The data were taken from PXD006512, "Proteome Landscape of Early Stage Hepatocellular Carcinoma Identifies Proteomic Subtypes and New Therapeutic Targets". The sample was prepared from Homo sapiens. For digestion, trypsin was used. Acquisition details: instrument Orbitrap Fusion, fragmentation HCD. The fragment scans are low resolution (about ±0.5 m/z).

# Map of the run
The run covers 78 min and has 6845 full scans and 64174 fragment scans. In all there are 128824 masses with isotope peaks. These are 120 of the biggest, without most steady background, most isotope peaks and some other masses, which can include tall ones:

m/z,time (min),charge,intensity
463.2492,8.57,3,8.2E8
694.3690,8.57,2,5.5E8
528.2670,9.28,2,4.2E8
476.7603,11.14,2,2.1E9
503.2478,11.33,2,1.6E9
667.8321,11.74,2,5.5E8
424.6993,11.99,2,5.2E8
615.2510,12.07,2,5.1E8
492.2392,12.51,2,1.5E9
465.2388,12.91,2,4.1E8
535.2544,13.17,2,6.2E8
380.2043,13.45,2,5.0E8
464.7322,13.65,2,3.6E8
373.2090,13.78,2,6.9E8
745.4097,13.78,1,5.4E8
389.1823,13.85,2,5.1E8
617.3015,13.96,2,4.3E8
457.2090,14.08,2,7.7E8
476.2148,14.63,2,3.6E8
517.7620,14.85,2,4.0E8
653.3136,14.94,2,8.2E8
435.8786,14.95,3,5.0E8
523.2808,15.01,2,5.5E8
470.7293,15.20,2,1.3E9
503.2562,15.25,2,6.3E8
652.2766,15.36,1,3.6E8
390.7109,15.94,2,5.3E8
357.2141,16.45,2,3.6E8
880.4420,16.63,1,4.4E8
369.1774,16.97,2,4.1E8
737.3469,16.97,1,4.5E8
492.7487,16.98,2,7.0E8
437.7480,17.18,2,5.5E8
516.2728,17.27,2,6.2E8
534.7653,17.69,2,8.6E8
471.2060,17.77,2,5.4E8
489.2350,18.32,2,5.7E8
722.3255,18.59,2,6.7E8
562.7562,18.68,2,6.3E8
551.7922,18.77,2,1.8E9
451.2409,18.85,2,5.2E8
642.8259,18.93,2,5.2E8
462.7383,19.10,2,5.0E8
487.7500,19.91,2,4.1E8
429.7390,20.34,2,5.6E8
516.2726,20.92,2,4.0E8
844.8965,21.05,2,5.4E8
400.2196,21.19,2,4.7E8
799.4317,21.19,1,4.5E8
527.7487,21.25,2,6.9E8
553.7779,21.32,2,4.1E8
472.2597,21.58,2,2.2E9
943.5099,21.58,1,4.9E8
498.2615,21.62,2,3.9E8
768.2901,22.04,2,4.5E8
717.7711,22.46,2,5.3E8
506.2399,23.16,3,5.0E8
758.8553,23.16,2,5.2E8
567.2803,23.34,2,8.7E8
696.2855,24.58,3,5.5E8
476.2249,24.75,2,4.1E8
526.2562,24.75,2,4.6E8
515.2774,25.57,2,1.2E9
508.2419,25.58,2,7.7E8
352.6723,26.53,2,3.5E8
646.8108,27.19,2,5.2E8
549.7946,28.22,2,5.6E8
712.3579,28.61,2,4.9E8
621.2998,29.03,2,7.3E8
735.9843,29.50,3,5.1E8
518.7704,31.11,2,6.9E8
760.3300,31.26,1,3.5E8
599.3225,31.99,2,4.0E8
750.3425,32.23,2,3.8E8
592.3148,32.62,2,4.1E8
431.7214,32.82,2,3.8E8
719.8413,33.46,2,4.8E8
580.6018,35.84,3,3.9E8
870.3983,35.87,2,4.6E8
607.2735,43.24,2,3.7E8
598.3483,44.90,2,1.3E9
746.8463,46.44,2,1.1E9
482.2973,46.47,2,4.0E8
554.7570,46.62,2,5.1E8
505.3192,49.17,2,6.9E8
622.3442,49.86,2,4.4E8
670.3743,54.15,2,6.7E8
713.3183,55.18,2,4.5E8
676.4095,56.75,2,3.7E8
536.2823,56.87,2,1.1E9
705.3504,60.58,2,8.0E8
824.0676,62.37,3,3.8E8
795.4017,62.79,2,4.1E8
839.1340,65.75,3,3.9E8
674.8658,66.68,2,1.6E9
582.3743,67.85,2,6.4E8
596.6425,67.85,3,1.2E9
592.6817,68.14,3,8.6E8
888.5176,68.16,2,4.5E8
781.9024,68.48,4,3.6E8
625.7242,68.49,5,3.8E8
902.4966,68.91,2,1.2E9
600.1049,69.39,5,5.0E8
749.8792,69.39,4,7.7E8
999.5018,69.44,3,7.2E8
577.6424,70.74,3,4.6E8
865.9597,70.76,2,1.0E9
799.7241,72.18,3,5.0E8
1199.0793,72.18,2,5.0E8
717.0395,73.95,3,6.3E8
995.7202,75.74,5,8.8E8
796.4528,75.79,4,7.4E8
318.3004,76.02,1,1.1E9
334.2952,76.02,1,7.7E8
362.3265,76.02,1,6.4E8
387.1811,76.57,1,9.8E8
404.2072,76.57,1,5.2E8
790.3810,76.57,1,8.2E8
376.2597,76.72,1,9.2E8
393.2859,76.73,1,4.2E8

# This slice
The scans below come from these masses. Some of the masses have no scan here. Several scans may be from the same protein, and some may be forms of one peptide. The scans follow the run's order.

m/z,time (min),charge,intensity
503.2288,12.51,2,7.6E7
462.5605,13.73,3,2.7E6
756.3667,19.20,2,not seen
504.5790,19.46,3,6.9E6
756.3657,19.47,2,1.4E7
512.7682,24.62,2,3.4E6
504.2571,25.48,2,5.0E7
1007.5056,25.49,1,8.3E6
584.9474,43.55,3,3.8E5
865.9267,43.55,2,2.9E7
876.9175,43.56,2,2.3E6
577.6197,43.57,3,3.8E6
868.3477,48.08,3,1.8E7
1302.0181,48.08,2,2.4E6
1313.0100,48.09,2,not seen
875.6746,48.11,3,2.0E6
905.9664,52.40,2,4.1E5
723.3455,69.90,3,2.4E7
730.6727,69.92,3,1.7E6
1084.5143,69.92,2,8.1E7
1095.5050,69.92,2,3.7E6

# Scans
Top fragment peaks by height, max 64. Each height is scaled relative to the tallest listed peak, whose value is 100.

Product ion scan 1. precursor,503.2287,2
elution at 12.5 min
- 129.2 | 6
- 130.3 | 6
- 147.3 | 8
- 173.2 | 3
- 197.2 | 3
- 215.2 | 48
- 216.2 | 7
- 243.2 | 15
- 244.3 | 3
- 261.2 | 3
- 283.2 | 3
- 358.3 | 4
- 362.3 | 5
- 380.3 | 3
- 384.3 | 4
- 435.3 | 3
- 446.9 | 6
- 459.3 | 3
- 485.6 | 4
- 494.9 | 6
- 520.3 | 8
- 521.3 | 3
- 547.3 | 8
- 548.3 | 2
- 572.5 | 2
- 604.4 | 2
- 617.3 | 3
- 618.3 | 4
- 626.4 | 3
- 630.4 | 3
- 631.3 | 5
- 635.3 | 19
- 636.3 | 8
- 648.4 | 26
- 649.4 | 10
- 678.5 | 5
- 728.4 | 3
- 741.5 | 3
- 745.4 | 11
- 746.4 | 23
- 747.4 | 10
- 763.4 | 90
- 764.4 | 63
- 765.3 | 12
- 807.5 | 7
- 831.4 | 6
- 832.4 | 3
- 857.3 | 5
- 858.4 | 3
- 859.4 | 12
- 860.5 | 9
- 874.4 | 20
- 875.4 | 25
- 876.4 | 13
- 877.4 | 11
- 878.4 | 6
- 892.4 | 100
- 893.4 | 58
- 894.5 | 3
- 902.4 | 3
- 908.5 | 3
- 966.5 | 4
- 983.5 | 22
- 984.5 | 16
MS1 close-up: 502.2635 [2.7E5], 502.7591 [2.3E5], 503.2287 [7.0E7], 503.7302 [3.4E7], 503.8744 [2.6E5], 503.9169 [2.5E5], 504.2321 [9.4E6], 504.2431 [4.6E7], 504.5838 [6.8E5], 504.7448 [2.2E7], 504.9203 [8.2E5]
Assignments: none made
Possible identities: unidentified

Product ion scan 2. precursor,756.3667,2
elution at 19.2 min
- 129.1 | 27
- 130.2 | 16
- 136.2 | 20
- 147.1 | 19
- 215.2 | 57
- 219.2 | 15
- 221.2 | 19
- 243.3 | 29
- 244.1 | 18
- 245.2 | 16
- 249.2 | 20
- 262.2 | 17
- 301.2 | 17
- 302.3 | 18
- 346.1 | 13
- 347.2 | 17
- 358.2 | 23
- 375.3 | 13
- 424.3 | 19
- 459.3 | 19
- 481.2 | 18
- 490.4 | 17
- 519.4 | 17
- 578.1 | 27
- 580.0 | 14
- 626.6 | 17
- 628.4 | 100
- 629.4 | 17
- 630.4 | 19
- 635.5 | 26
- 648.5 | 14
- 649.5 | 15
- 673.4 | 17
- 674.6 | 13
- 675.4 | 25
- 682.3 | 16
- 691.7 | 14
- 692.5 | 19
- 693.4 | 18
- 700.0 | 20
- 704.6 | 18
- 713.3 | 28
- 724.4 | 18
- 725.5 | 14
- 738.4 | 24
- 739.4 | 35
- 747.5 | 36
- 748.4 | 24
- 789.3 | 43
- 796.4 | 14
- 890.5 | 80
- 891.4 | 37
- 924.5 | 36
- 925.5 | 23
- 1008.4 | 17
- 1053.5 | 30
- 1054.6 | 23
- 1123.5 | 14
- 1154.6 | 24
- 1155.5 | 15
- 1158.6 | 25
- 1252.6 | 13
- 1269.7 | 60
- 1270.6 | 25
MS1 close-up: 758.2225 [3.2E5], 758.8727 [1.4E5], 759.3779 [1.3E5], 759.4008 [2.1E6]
Assignments: y1+ +K (147.1), y2+ +D (262.2), y3+ +L (375.3), y4+ +D (490.4), y5+ +K(cam) (675.4), y6+ +N (789.3), y7+ +T (890.5), y8+ +Y (1053.5), y9+ +T (1154.6), y9++ (578.1), y10+ +D (1269.7), y10++ (635.5), y11++ +E (700.0), b2+ +LE (243.3), b4+ +DT (459.3), y1-H2O+ (129.1), y10-NH3+ (1252.6), a2+ (215.2), b3+ or y3-NH3+ (358.2), precursor-H2O++ (747.5), imm(Y) (136.2), y7+ iso1 (891.4), y8+ iso1 (1054.6), y9+ iso1 (1155.5), y10+ iso1 (1270.6)
Possible identities:
  LEDTYTNK(cam)DLDK	75%
Source protein: Hydroxymethylglutaryl-CoA synthase, mitochondrial (HMGCS2, P54868), if the peptide is right

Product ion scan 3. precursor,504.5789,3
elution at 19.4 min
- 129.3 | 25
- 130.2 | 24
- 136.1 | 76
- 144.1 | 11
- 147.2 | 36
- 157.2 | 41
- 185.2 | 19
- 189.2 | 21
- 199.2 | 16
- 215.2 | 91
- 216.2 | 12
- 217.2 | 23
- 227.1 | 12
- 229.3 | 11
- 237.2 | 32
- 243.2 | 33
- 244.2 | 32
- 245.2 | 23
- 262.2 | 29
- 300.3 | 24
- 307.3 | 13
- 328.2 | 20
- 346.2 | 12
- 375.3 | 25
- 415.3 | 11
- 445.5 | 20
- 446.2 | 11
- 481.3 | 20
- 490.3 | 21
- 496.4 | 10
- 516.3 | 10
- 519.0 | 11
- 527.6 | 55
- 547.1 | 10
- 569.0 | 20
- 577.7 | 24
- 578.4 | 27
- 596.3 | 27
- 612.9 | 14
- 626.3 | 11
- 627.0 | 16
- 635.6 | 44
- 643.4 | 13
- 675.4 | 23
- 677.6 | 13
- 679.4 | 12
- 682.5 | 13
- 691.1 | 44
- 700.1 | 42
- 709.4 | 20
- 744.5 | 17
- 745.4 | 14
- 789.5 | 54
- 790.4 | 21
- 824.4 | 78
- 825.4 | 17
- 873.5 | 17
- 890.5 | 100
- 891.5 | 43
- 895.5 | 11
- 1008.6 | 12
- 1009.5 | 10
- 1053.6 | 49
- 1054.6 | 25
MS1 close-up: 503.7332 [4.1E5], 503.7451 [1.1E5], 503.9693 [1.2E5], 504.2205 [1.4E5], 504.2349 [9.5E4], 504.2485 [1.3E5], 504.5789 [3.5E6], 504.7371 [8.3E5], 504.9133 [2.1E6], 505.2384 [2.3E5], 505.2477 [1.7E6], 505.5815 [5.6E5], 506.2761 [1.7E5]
Assignments: y1+ +K (147.2), y2+ +D (262.2), y3+ +L (375.3), y4+ +D (490.3), y5+ +K(cam) (675.4), y6+ +N (789.5), y7+ +T (890.5), y8+ +Y (1053.6), y8++ (527.6), y9++ +T (577.7), y10++ +D (635.6), y11++ +E (700.1), b2+ +LE (243.2), y7-NH3+ (873.5), a2+ (215.2), imm(Y) (136.1), y6+ iso1 (790.4), y7+ iso1 (891.5), y8+ iso1 (1054.6)
Possible identities:
  LEDTYTNK(cam)DLDK	70%
Source protein: Hydroxymethylglutaryl-CoA synthase, mitochondrial (HMGCS2, P54868), if the peptide is right

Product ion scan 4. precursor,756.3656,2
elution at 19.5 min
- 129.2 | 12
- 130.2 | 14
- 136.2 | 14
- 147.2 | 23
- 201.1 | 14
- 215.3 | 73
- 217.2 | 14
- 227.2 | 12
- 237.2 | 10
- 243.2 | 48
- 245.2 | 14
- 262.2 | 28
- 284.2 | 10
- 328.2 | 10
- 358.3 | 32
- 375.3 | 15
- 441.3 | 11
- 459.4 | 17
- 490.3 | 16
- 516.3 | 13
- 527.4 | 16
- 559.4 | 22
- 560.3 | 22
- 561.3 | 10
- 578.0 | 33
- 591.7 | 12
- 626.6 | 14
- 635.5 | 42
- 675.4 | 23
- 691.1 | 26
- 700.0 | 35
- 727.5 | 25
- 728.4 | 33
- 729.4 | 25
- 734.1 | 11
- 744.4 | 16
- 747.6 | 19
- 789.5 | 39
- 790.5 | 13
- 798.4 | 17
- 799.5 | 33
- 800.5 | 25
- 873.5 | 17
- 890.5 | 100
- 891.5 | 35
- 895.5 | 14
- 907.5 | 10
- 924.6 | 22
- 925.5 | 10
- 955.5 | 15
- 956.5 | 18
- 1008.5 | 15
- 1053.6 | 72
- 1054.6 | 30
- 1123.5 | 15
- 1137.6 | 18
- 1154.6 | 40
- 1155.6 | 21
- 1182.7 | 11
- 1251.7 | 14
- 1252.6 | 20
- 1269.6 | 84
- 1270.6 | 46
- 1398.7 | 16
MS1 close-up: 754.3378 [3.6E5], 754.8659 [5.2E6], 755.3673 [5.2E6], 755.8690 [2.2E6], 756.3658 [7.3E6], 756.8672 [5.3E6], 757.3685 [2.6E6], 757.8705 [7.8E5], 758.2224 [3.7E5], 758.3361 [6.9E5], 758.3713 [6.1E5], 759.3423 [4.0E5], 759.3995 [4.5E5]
Assignments: y1+ +K (147.2), y2+ +D (262.2), y3+ +L (375.3), y4+ +D (490.3), y5+ +K(cam) (675.4), y6+ +N (789.5), y7+ +T (890.5), y8+ +Y (1053.6), y8++ (527.4), y9+ +T (1154.6), y9++ (578.0), y10+ +D (1269.6), y10++ (635.5), y11+ +E (1398.7), y11++ (700.0), b2+ +LE (243.2), b3+ +D (358.3), b4+ +T (459.4), b9+ (1137.6), y1-H2O+ (129.2), y1-NH3+ (130.2), y2-NH3+ (245.2), y7-NH3+ (873.5), y10-H2O+ (1251.7), y10-NH3+ (1252.6), b4-H2O+ (441.3), a2+ (215.3), precursor-H2O++ (747.6), imm(Y) (136.2), y6+ iso1 (790.5), y7+ iso1 (891.5), y8+ iso1 (1054.6), y9+ iso1 (1155.6), y10+ iso1 (1270.6)
Possible identities:
  LEDTYTNK(cam)DLDK	75%
Source protein: Hydroxymethylglutaryl-CoA synthase, mitochondrial (HMGCS2, P54868), if the peptide is right

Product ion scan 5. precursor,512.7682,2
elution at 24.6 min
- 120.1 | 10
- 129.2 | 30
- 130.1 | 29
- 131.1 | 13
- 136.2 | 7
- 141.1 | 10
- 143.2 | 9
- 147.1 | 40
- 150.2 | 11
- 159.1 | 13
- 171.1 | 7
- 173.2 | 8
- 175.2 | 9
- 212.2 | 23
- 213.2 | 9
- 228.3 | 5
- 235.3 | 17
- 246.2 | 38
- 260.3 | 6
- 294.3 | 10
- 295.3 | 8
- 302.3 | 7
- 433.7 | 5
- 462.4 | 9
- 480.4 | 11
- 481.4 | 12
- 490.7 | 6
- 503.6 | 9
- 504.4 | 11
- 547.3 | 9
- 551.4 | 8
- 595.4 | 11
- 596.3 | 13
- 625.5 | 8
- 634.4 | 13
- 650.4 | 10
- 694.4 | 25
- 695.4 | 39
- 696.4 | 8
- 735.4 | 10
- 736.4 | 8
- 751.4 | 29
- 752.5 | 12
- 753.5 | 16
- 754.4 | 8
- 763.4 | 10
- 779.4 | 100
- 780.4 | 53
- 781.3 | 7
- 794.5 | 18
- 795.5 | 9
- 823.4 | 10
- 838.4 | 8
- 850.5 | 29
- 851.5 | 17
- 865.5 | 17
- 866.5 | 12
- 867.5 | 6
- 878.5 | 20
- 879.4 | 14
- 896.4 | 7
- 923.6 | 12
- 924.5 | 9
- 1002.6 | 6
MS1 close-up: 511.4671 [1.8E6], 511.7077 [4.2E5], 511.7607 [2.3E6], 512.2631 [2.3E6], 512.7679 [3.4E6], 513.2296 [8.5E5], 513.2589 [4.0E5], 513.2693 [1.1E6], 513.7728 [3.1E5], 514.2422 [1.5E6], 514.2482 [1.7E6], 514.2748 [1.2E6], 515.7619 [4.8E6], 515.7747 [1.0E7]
Assignments: y1+ +K (147.1), y2+ +V (246.2), y5+ +E(na)VE (625.5), y6+ +Q (753.5), y7+ +L (866.5), y7++ (433.7), y8+ +G (923.6), y8++ (462.4), b2+ +TG (159.1), b5+ +LQE(na) (551.4), b6+ +V (650.4), b7+ +E (779.4), b8+ +V (878.5), y1-H2O+ (129.2), y2-H2O+ (228.3), y6-H2O+ (735.4), b2-H2O+ (141.1), a7+ (751.4), a8+ (850.5), y6+ iso1 (754.4), b7+ iso1 (780.4), y7+ iso1 (867.5), b8+ iso1 (879.4)
Possible identities:
  TGLQEVEVK plus a sodium ion in place of a proton (+21.982 Da), site not determined	90%
Source protein: Complement C3 (C3, P01024)

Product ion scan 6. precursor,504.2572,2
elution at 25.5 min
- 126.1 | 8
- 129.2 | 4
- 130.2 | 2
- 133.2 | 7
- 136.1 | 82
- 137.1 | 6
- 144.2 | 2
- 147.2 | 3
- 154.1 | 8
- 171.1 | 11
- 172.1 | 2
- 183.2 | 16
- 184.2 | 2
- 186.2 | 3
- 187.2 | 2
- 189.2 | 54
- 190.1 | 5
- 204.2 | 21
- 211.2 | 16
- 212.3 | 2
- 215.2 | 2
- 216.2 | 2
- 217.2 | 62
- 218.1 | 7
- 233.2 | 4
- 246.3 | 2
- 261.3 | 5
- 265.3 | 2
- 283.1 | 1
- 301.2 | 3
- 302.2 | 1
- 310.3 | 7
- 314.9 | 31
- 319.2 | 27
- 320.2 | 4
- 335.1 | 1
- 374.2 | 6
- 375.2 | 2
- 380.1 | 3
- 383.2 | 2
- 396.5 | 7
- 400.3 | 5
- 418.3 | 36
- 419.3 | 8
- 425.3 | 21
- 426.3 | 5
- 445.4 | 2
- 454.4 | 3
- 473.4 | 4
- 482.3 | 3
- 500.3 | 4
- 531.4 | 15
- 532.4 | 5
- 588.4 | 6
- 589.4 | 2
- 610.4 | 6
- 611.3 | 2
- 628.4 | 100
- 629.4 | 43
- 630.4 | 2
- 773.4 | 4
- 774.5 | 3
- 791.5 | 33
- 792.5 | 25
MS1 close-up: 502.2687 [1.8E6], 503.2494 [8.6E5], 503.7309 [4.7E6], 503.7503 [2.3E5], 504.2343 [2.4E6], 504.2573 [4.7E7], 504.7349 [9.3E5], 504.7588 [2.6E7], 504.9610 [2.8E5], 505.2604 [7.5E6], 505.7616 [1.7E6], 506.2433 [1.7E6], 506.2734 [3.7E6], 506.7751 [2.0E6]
Assignments: y1+ +K (147.2), y2+ +G (204.2), y3+ +D (319.2), y4+ +V (418.3), y5+ +I (531.4), y6+ +P (628.4), y6++ (314.9), y7+ +Y (791.5), b2+ +SE (217.2), b3+ +Y (380.1), y1-H2O+ (129.2), y2-H2O+ (186.2), y3-H2O+ (301.2), y4-H2O+ (400.3), y6-H2O+ (610.4), y7-H2O+ (773.4), a2+ (189.2), imm(Y) (136.1), y4+ iso1 (419.3), y5+ iso1 (532.4), y6+ iso1 (629.4)
Possible identities:
  SEYPIVDGK	99%
Source protein: Hydroxymethylglutaryl-CoA synthase, mitochondrial (HMGCS2, P54868) (or a close relative)

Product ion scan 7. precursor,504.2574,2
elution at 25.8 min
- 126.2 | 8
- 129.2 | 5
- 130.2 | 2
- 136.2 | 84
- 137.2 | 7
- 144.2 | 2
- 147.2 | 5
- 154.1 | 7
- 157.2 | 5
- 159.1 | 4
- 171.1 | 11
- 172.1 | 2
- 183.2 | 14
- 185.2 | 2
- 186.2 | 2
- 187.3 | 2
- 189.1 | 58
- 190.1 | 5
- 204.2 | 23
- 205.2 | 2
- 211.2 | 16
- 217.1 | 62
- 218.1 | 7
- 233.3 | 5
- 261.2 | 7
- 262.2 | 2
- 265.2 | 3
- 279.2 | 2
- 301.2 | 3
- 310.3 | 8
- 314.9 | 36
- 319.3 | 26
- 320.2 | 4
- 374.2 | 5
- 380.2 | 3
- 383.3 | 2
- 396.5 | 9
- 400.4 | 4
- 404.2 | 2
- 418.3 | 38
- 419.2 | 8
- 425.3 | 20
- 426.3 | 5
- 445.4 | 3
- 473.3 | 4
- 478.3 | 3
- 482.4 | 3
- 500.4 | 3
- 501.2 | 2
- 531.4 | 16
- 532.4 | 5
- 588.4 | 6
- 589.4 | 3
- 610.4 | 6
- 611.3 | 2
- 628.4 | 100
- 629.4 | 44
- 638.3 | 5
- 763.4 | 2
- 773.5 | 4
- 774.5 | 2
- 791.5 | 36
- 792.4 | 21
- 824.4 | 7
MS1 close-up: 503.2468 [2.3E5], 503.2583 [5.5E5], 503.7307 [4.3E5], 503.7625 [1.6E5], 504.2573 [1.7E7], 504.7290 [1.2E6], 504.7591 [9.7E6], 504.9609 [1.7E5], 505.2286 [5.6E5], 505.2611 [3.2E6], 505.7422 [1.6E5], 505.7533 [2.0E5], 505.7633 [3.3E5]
The same precursor as scan 6 and at about the same time. Shared peaks include that scan's y1+, y2+, y3+, y4+, y5+, y6+, y6++ and y7+.
Assignments: y1+ +K (147.2), y2+ +G (204.2), y3+ +D (319.3), y4+ +V (418.3), y5+ +I (531.4), y6+ +P (628.4), y6++ (314.9), y7+ +Y (791.5), y7++ (396.5), b2+ +SE (217.1), b3+ +Y (380.2), y1-H2O+ (129.2), y2-H2O+ (186.2), y3-H2O+ (301.2), y6-H2O+ (610.4), y7-H2O+ (773.5), a2+ (189.1), imm(Y) (136.2), y4+ iso1 (419.2), y5+ iso1 (532.4), y6+ iso1 (629.4), y7+ iso1 (792.4)
Possible identities:
  SEYPIVDGK	99%
Source protein: Hydroxymethylglutaryl-CoA synthase, mitochondrial (HMGCS2, P54868) (or a close relative)

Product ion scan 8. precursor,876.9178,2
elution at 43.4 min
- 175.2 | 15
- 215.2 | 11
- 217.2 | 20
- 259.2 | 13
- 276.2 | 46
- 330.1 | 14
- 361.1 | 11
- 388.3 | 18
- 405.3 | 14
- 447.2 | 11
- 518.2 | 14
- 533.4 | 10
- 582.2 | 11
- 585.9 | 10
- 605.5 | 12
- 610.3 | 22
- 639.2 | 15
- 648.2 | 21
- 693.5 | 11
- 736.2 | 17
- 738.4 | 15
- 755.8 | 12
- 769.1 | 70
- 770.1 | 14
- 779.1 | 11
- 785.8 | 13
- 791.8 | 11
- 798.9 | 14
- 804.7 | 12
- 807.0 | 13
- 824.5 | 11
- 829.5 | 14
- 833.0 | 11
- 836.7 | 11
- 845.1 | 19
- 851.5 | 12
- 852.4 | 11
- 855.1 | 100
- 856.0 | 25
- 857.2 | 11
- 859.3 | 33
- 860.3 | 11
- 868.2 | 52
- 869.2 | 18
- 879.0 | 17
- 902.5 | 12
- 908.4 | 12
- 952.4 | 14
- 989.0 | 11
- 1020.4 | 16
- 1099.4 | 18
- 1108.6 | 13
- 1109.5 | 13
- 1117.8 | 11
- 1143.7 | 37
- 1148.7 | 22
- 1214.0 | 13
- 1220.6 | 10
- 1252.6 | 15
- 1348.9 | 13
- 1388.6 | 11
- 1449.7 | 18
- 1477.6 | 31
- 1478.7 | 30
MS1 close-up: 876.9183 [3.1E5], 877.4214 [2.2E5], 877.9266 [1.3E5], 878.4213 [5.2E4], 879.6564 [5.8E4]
Assignments: y1+ +R (175.2), y2+ +T (276.2), y3+ +E (405.3), y5+ +AE (605.5), y8+ +TPV (902.5), y10+ +QL (1143.7), y13++ +LE(na)E (769.1), b2+ +SE (217.2), b3+ +L (330.1), b5+ +E(na)E (610.3), b6+ +Q (738.4), b7+ +L (851.5), b8+ +T (952.4), b10+ +PV (1148.7), b13+ +AEE (1477.6), y2-NH3+ (259.2), y3-NH3+ (388.3), a5+ (582.2), a13+ (1449.7), precursor-H2O++ (868.2), b13+ iso1 (1478.7)
Possible identities:
  SELEEQLTPVAEETR + a sodium ion in place of a proton (+21.982 Da) (site open)	90%
Source protein: Apolipoprotein E (APOE, P02649)

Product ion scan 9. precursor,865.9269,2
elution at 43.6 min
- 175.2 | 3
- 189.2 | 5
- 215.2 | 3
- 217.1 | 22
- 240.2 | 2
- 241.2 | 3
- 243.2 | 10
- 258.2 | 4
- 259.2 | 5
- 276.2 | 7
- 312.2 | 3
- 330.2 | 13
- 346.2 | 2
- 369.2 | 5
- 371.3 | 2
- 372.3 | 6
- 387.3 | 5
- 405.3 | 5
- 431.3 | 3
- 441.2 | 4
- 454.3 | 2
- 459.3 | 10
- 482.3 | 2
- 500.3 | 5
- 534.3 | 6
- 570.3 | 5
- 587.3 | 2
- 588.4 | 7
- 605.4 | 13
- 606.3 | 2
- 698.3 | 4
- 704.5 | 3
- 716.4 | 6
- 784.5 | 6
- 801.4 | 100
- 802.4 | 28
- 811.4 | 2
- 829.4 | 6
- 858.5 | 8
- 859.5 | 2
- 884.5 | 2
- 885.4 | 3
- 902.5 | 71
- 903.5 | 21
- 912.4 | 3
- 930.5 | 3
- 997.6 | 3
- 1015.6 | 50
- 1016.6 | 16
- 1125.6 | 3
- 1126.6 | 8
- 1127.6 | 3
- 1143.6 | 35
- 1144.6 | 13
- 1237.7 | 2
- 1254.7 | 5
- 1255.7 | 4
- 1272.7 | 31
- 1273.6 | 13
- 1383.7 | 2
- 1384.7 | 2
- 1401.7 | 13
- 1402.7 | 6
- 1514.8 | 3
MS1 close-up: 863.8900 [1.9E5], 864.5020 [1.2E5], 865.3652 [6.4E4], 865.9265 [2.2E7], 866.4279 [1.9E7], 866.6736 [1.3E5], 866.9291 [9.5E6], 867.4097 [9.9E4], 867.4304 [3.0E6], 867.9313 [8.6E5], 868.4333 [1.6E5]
Compared with scan 8, this peptide measures about 21.98 Da lighter. The peaks in common include scan 8's b2+, b3+, y1+, y2+, y3+, y5+, y8+ and y10+. Shifted by that mass: scan 8's b6+ to 716.4, b7+ to 829.4, b8+ to 930.5, b10+ to 1126.6.
Assignments: y1+ +R (175.2), y2+ +T (276.2), y3+ +E (405.3), y4+ +E (534.3), y5+ +A (605.4), y6+ +V (704.5), y7+ +P (801.4), y8+ +T (902.5), y9+ +L (1015.6), y10+ +Q (1143.6), y11+ +E (1272.7), y12+ +E (1401.7), y13+ +L (1514.8), b2+ +SE (217.1), b3+ +L (330.2), b4+ +E (459.3), b6+ +EQ (716.4), b7+ +L (829.4), b8+ +T (930.5), b10+ +PV (1126.6), y2-H2O+ (258.2), y2-NH3+ (259.2), y3-H2O+ (387.3), y5-H2O+ (587.3), y7-NH3+ (784.5), y8-H2O+ (884.5), y8-NH3+ (885.4), y9-H2O+ (997.6), y10-H2O+ (1125.6), y11-H2O+ (1254.7), y12-H2O+ (1383.7), y12-NH3+ (1384.7), b3-H2O+ (312.2), b4-H2O+ (441.2), b5-H2O+ (570.3), b6-H2O+ (698.3), b7-H2O+ (811.4), b8-H2O+ (912.4), a2+ (189.2), a4+ (431.3), y5+ iso1 (606.3), y7+ iso1 (802.4), y8+ iso1 (903.5), y9+ iso1 (1016.6), b10+ iso1 (1127.6), y10+ iso1 (1144.6), y11+ iso1 (1273.6), y12+ iso1 (1402.7)
Possible identities:
  SELEEQLTPVAEETR	99%
Source protein: Apolipoprotein E (APOE, P02649)

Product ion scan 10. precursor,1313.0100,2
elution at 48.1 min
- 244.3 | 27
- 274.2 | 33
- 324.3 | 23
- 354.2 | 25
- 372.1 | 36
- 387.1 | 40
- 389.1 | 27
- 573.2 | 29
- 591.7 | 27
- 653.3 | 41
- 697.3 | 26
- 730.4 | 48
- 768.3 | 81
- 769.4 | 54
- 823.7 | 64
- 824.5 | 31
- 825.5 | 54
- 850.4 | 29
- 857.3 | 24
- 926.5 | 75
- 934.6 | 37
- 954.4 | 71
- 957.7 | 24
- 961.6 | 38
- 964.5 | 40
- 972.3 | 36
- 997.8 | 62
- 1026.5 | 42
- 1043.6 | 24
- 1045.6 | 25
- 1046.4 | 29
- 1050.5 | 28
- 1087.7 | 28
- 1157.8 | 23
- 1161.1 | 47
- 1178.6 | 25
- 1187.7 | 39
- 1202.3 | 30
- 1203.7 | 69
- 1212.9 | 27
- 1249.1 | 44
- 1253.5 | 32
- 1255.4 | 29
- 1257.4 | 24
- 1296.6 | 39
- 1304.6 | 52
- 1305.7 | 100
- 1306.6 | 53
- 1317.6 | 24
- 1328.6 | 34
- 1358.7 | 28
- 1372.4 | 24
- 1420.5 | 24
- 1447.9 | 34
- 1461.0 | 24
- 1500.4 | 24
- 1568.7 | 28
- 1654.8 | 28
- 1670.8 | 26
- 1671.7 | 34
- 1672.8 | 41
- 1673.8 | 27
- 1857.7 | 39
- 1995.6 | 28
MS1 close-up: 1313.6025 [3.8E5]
Assignments: y3+ +NQK (389.1), y8+ (1050.5), y13+ (1671.7), y14+ +W (1857.7), y15++ +H (997.8), y19++ (1255.4), b6+ (768.3), b7+ +W (954.4), b9+ +PE(na) (1202.3), y13+ iso1 (1672.8)
Possible identities:
  DTWVEHWPEEDEC(cam)QDEENQK, carrying a sodium ion in place of a proton (+21.982 Da) at an undetermined site	40%
Source protein: Complement C3 (C3, P01024), if the peptide is right

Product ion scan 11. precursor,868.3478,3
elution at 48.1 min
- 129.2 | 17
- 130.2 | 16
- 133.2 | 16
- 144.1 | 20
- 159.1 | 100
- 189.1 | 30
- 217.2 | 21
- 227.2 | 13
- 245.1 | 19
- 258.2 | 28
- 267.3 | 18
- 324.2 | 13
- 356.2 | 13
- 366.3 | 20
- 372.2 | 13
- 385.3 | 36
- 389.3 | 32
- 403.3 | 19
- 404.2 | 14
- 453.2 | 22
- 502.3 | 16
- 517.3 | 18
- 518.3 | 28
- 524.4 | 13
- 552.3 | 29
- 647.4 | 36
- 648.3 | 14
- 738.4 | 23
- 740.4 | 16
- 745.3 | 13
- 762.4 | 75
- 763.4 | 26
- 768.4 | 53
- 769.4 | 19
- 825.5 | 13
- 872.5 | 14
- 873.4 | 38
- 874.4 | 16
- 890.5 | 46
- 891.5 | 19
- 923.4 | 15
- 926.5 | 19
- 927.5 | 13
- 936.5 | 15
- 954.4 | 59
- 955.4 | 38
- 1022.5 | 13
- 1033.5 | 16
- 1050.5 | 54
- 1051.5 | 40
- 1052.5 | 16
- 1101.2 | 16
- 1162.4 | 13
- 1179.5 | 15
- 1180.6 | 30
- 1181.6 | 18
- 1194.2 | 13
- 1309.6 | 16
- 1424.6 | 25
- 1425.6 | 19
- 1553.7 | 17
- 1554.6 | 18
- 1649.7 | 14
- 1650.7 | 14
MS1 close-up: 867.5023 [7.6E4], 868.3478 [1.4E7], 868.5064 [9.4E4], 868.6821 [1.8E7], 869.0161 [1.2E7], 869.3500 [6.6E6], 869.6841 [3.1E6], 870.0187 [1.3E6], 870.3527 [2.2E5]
Assignments: y3+ +NQK (389.3), y4+ +E (518.3), y5+ +E (647.4), y5++ (324.2), y6+ +D (762.4), y7+ +Q (890.5), y8+ +C(cam) (1050.5), y9+ +E (1179.5), y13+ (1649.7), y13++ (825.5), y17++ (1101.2), y18++ +W (1194.2), b2+ +DT (217.2), b3+ +W (403.3), b4+ +V (502.3), b6+ +EH (768.4), b7+ +W (954.4), b9+ +PE (1180.6), b10+ +E (1309.6), b11+ +D (1424.6), b12+ +E (1553.7), y1-H2O+ (129.2), y2-NH3+ (258.2), y3-NH3+ (372.2), y6-NH3+ (745.3), y7-H2O+ (872.5), y7-NH3+ (873.4), b7-H2O+ (936.5), a2+ (189.1), a7+ (926.5), y8-NH3+ or b8-H2O+ (1033.5), y9-NH3+ or b9-H2O+ (1162.4), imm(W) (159.1), y5+ iso1 (648.3), y6+ iso1 (763.4), b6+ iso1 (769.4), y7-NH3+ iso1 (874.4), y7+ iso1 (891.5), b7+ iso1 (955.4), b9+ iso1 (1181.6), b11+ iso1 (1425.6), b12+ iso1 (1554.6), y13+ iso1 (1650.7)
Possible identities:
  DTWVEHWPEEDEC(cam)QDEENQK	99%
Source protein: Complement C3 (C3, P01024)

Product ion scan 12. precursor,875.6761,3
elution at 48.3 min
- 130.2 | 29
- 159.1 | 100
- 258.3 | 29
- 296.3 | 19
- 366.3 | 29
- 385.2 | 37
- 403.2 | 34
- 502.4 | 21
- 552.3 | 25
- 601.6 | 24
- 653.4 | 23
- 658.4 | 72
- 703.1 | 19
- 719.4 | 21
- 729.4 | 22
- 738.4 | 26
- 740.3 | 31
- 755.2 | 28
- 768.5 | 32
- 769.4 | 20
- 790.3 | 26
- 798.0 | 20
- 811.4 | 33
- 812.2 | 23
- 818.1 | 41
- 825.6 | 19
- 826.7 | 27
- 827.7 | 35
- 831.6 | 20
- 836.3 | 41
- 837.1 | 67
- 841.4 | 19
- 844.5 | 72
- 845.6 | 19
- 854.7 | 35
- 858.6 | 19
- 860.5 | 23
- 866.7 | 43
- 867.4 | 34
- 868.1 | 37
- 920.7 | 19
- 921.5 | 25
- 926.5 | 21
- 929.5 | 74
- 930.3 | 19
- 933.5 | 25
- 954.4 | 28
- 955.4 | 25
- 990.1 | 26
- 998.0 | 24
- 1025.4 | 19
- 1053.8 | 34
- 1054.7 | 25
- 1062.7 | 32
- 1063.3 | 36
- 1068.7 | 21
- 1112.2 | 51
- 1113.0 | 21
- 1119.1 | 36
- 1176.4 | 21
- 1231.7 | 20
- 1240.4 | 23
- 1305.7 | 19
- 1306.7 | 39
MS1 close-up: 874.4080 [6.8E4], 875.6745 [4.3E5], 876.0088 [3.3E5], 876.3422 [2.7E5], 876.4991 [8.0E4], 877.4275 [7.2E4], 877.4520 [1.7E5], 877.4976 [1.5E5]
Relative to scan 11, the neutral mass is about 21.98 Da heavier. Recurring here: scan 11's b3+, b4+, b6+ and b7+. Shifted by that mass, divided by the ion's charge: that scan's y13++ to 836.3, y17++ to 1112.2.
Assignments: y13++ (836.3), y14++ +W (929.5), y15++ +H (998.0), y16++ +E (1062.7), y17++ +V (1112.2), b3+ +DTW (403.2), b4+ +V (502.4), b6+ +EH (768.5), b7+ +W (954.4), b13++ (868.1), b15++ +QD (990.1), b17++ +EE (1119.1), b19++ +NQ (1240.4), y1-NH3+ (130.2), a7+ (926.5), imm(W) (159.1), b6+ iso1 (769.4)
Possible identities:
  DTWVEHWPEEDEC(cam)QDEENQK, carrying a sodium ion in place of a proton (+21.982 Da) at an undetermined site	90%
Source protein: Complement C3 (C3, P01024)

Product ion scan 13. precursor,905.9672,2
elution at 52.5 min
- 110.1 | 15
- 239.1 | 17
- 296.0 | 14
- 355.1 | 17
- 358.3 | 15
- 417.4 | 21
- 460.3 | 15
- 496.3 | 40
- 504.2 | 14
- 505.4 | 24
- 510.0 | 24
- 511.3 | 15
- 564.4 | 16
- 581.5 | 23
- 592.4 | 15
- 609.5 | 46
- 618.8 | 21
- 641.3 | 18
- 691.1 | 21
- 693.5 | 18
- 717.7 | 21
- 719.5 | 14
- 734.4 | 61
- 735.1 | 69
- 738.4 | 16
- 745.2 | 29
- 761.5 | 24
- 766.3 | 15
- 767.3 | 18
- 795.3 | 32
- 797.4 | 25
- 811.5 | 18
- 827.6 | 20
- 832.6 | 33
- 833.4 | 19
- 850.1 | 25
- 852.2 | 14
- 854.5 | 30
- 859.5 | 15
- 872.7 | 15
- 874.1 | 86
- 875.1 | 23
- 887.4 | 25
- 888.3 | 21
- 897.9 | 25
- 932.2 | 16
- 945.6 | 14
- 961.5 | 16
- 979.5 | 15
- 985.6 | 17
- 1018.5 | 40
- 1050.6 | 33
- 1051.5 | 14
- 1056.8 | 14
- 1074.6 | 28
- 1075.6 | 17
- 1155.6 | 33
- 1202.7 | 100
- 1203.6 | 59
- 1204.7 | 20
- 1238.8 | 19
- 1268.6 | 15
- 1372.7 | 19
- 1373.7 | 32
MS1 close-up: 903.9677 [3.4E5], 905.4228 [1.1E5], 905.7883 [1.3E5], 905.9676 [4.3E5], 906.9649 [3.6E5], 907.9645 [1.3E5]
Assignments: y4+ (417.4), y5+ +S (504.2), y7+ +WA (761.5), y8+ +A (832.6), y9+ +L (945.6), y11+ +PC(cam) (1202.7), y13+ +GL (1372.7), b5+ (496.3), b6+ +L (609.5), b9+ +PC(cam)L (979.5), b10+ +A (1050.6), b9-H2O+ (961.5), a6+ (581.5), precursor-NH3++ (897.9), imm(H) (110.1), y8+ iso1 (833.4), b10+ iso1 (1051.5), y11+ iso1 (1203.6)
Possible identities:
  VTTHGLPC(cam)LAWASAQAK	99%
Source protein: Prothrombin (F2, P00734)

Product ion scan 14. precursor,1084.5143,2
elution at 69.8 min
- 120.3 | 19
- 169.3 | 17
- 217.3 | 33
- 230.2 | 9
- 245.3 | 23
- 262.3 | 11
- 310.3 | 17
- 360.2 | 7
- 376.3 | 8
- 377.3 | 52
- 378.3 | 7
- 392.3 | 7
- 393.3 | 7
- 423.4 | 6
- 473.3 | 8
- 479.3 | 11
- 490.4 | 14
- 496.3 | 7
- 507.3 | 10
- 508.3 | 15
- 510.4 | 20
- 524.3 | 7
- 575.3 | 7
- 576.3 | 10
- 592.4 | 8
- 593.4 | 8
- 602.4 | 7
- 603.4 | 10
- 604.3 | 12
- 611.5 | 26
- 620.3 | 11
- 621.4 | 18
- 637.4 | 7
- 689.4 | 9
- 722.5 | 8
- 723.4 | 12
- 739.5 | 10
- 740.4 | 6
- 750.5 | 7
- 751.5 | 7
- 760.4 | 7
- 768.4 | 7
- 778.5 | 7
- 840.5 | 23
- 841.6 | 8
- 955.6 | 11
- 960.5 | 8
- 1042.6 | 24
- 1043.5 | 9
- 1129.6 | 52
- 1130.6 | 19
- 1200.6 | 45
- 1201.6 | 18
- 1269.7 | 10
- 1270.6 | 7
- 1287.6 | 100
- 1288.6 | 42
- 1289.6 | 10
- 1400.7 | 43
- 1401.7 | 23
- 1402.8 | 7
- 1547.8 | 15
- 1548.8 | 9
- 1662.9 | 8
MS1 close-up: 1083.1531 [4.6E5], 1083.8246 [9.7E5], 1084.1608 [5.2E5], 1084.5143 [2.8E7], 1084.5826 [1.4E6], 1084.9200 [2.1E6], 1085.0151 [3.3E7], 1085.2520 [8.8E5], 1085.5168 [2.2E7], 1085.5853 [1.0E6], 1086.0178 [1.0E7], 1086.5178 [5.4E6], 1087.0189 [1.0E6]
Assignments: y2+ +YK (310.3), y3+ +L (423.4), y4+ +S (510.4), y5+ +T (611.5), y6+ +Q (739.5), y7+ +T (840.5), y8+ +D (955.6), y9+ +S (1042.6), y10+ +S (1129.6), y11+ +A (1200.6), y12+ +S (1287.6), y13+ +L (1400.7), y14+ +F (1547.8), y15+ +D (1662.9), b2+ +LM (245.3), b3+ +F (392.3), b5+ +ND (621.4), b6+ +F (768.4), y6-NH3+ (722.5), y12-H2O+ (1269.7), b5-H2O+ (603.4), b5-NH3+ (604.3), b6-H2O+ (750.5), b6-NH3+ (751.5), a2+ (217.3), imm(F) (120.3), y7+ iso1 (841.6), y9+ iso1 (1043.5), y10+ iso1 (1130.6), y11+ iso1 (1201.6), y12+ iso1 (1288.6), y13+ iso1 (1401.7), y14+ iso1 (1548.8)
Possible identities:
  LMFNDFLSASSDTQTSLYK	99%
Source protein: Hydroxymethylglutaryl-CoA synthase, mitochondrial (HMGCS2, P54868)

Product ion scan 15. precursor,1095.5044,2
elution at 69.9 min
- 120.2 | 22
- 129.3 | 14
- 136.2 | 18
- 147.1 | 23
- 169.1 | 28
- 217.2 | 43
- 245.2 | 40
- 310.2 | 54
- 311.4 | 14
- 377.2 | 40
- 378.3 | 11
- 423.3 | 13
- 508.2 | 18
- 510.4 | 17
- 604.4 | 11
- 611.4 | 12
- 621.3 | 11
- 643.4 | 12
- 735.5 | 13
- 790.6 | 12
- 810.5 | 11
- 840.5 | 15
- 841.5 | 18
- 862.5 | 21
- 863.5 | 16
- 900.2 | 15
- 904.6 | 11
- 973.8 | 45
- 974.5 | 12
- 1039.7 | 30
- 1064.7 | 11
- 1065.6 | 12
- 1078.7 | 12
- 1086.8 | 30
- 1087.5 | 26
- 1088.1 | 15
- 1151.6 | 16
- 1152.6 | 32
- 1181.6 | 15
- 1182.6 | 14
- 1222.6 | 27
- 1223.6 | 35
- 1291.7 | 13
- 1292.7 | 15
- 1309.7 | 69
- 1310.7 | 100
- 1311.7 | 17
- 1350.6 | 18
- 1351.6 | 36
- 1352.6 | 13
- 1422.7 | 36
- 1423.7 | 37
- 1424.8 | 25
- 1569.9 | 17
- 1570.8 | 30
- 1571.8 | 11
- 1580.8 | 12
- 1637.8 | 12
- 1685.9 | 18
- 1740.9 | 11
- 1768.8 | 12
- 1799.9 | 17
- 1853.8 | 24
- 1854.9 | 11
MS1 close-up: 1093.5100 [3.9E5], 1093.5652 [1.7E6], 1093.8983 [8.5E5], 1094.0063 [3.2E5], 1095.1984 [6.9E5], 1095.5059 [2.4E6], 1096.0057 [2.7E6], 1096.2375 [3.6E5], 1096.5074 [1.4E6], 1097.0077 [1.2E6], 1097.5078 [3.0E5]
Against scan 14, this peptide measures about 21.98 Da heavier. The peaks in common include that scan's b2+, b5+, y2+, y3+, y4+, y5+ and y7+. Moved by the same mass: that scan's y10+ to 1151.6, y11+ to 1222.6, y12+ to 1309.7, y13+ to 1422.7, y14+ to 1569.9.
Assignments: y1+ +K (147.1), y2+ +Y (310.2), y3+ +L (423.3), y4+ +S (510.4), y5+ +T (611.4), y7+ +TQ (840.5), y10+ +SSD(na) (1151.6), y11+ +A (1222.6), y12+ +S (1309.7), y13+ +L (1422.7), y14+ +F (1569.9), y16++ +ND (900.2), y17++ +F (973.8), b2+ +LM (245.2), b5+ +FND (621.3), b12+ (1350.6), y12-H2O+ (1291.7), y12-NH3+ (1292.7), b5-NH3+ (604.4), a2+ (217.2), a13+ (1423.7), precursor-H2O++ (1086.8), imm(F) (120.2), imm(Y) (136.2)
Possible identities:
  LMFNDFLSASSDTQTSLYK and a sodium ion in place of a proton (+21.982 Da), position not fixed by the fragments	90%
Source protein: Hydroxymethylglutaryl-CoA synthase, mitochondrial (HMGCS2, P54868)

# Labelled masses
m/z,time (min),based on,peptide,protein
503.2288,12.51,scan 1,unknown,-
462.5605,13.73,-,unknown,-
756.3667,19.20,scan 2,LEDTYTNK(cam)DLDK (uncertain),"HMGCS2, if the peptide is right"
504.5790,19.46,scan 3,LEDTYTNK(cam)DLDK (uncertain),"HMGCS2, if the peptide is right"
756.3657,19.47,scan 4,LEDTYTNK(cam)DLDK (uncertain),"HMGCS2, if the peptide is right"
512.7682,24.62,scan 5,"TGLQEVEVK plus a sodium ion in place of a proton (+21.982 Da), site not determined",C3
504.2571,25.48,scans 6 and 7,SEYPIVDGK,HMGCS2 (or a close relative)
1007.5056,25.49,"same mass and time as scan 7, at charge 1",SEYPIVDGK,HMGCS2 (or a close relative)
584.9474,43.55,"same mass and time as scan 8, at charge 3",SELEEQLTPVAEETR with a sodium ion in place of a proton (+21.982 Da) (unlocalised),APOE
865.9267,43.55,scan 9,SELEEQLTPVAEETR,APOE
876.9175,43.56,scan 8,"SELEEQLTPVAEETR and a sodium ion in place of a proton (+21.982 Da), position not fixed by the fragments",APOE
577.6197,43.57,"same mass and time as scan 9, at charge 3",SELEEQLTPVAEETR,APOE
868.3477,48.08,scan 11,DTWVEHWPEEDEC(cam)QDEENQK,C3
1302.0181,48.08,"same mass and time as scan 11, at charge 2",DTWVEHWPEEDEC(cam)QDEENQK,C3
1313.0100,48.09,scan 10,"DTWVEHWPEEDEC(cam)QDEENQK plus a sodium ion in place of a proton (+21.982 Da), site not determined (only a guess)","C3, if the peptide is right"
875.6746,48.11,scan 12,"DTWVEHWPEEDEC(cam)QDEENQK and a sodium ion in place of a proton (+21.982 Da), position not fixed by the fragments",C3
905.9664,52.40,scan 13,VTTHGLPC(cam)LAWASAQAK,F2
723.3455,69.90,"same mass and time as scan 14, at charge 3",LMFNDFLSASSDTQTSLYK,HMGCS2
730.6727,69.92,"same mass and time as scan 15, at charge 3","LMFNDFLSASSDTQTSLYK and a sodium ion in place of a proton (+21.982 Da), position not fixed by the fragments",HMGCS2
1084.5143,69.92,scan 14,LMFNDFLSASSDTQTSLYK,HMGCS2
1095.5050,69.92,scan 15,"LMFNDFLSASSDTQTSLYK, carrying a sodium ion in place of a proton (+21.982 Da) at an undetermined site",HMGCS2

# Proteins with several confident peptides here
- Scans 5, 11 and 12: 2 peptides of Complement C3 (C3, P01024). These scans cover residues 905-913 and 1625-1644 of its 1663 residues. Scan 10 may belong here too.
- Scans 6, 7, 14 and 15: 2 peptides of Hydroxymethylglutaryl-CoA synthase, mitochondrial (HMGCS2, P54868). These scans cover residues 248-256 and 315-333 of its 508 residues. 1 of the peptides could also come from a close relative. Scans 2, 3 and 4 may belong here too.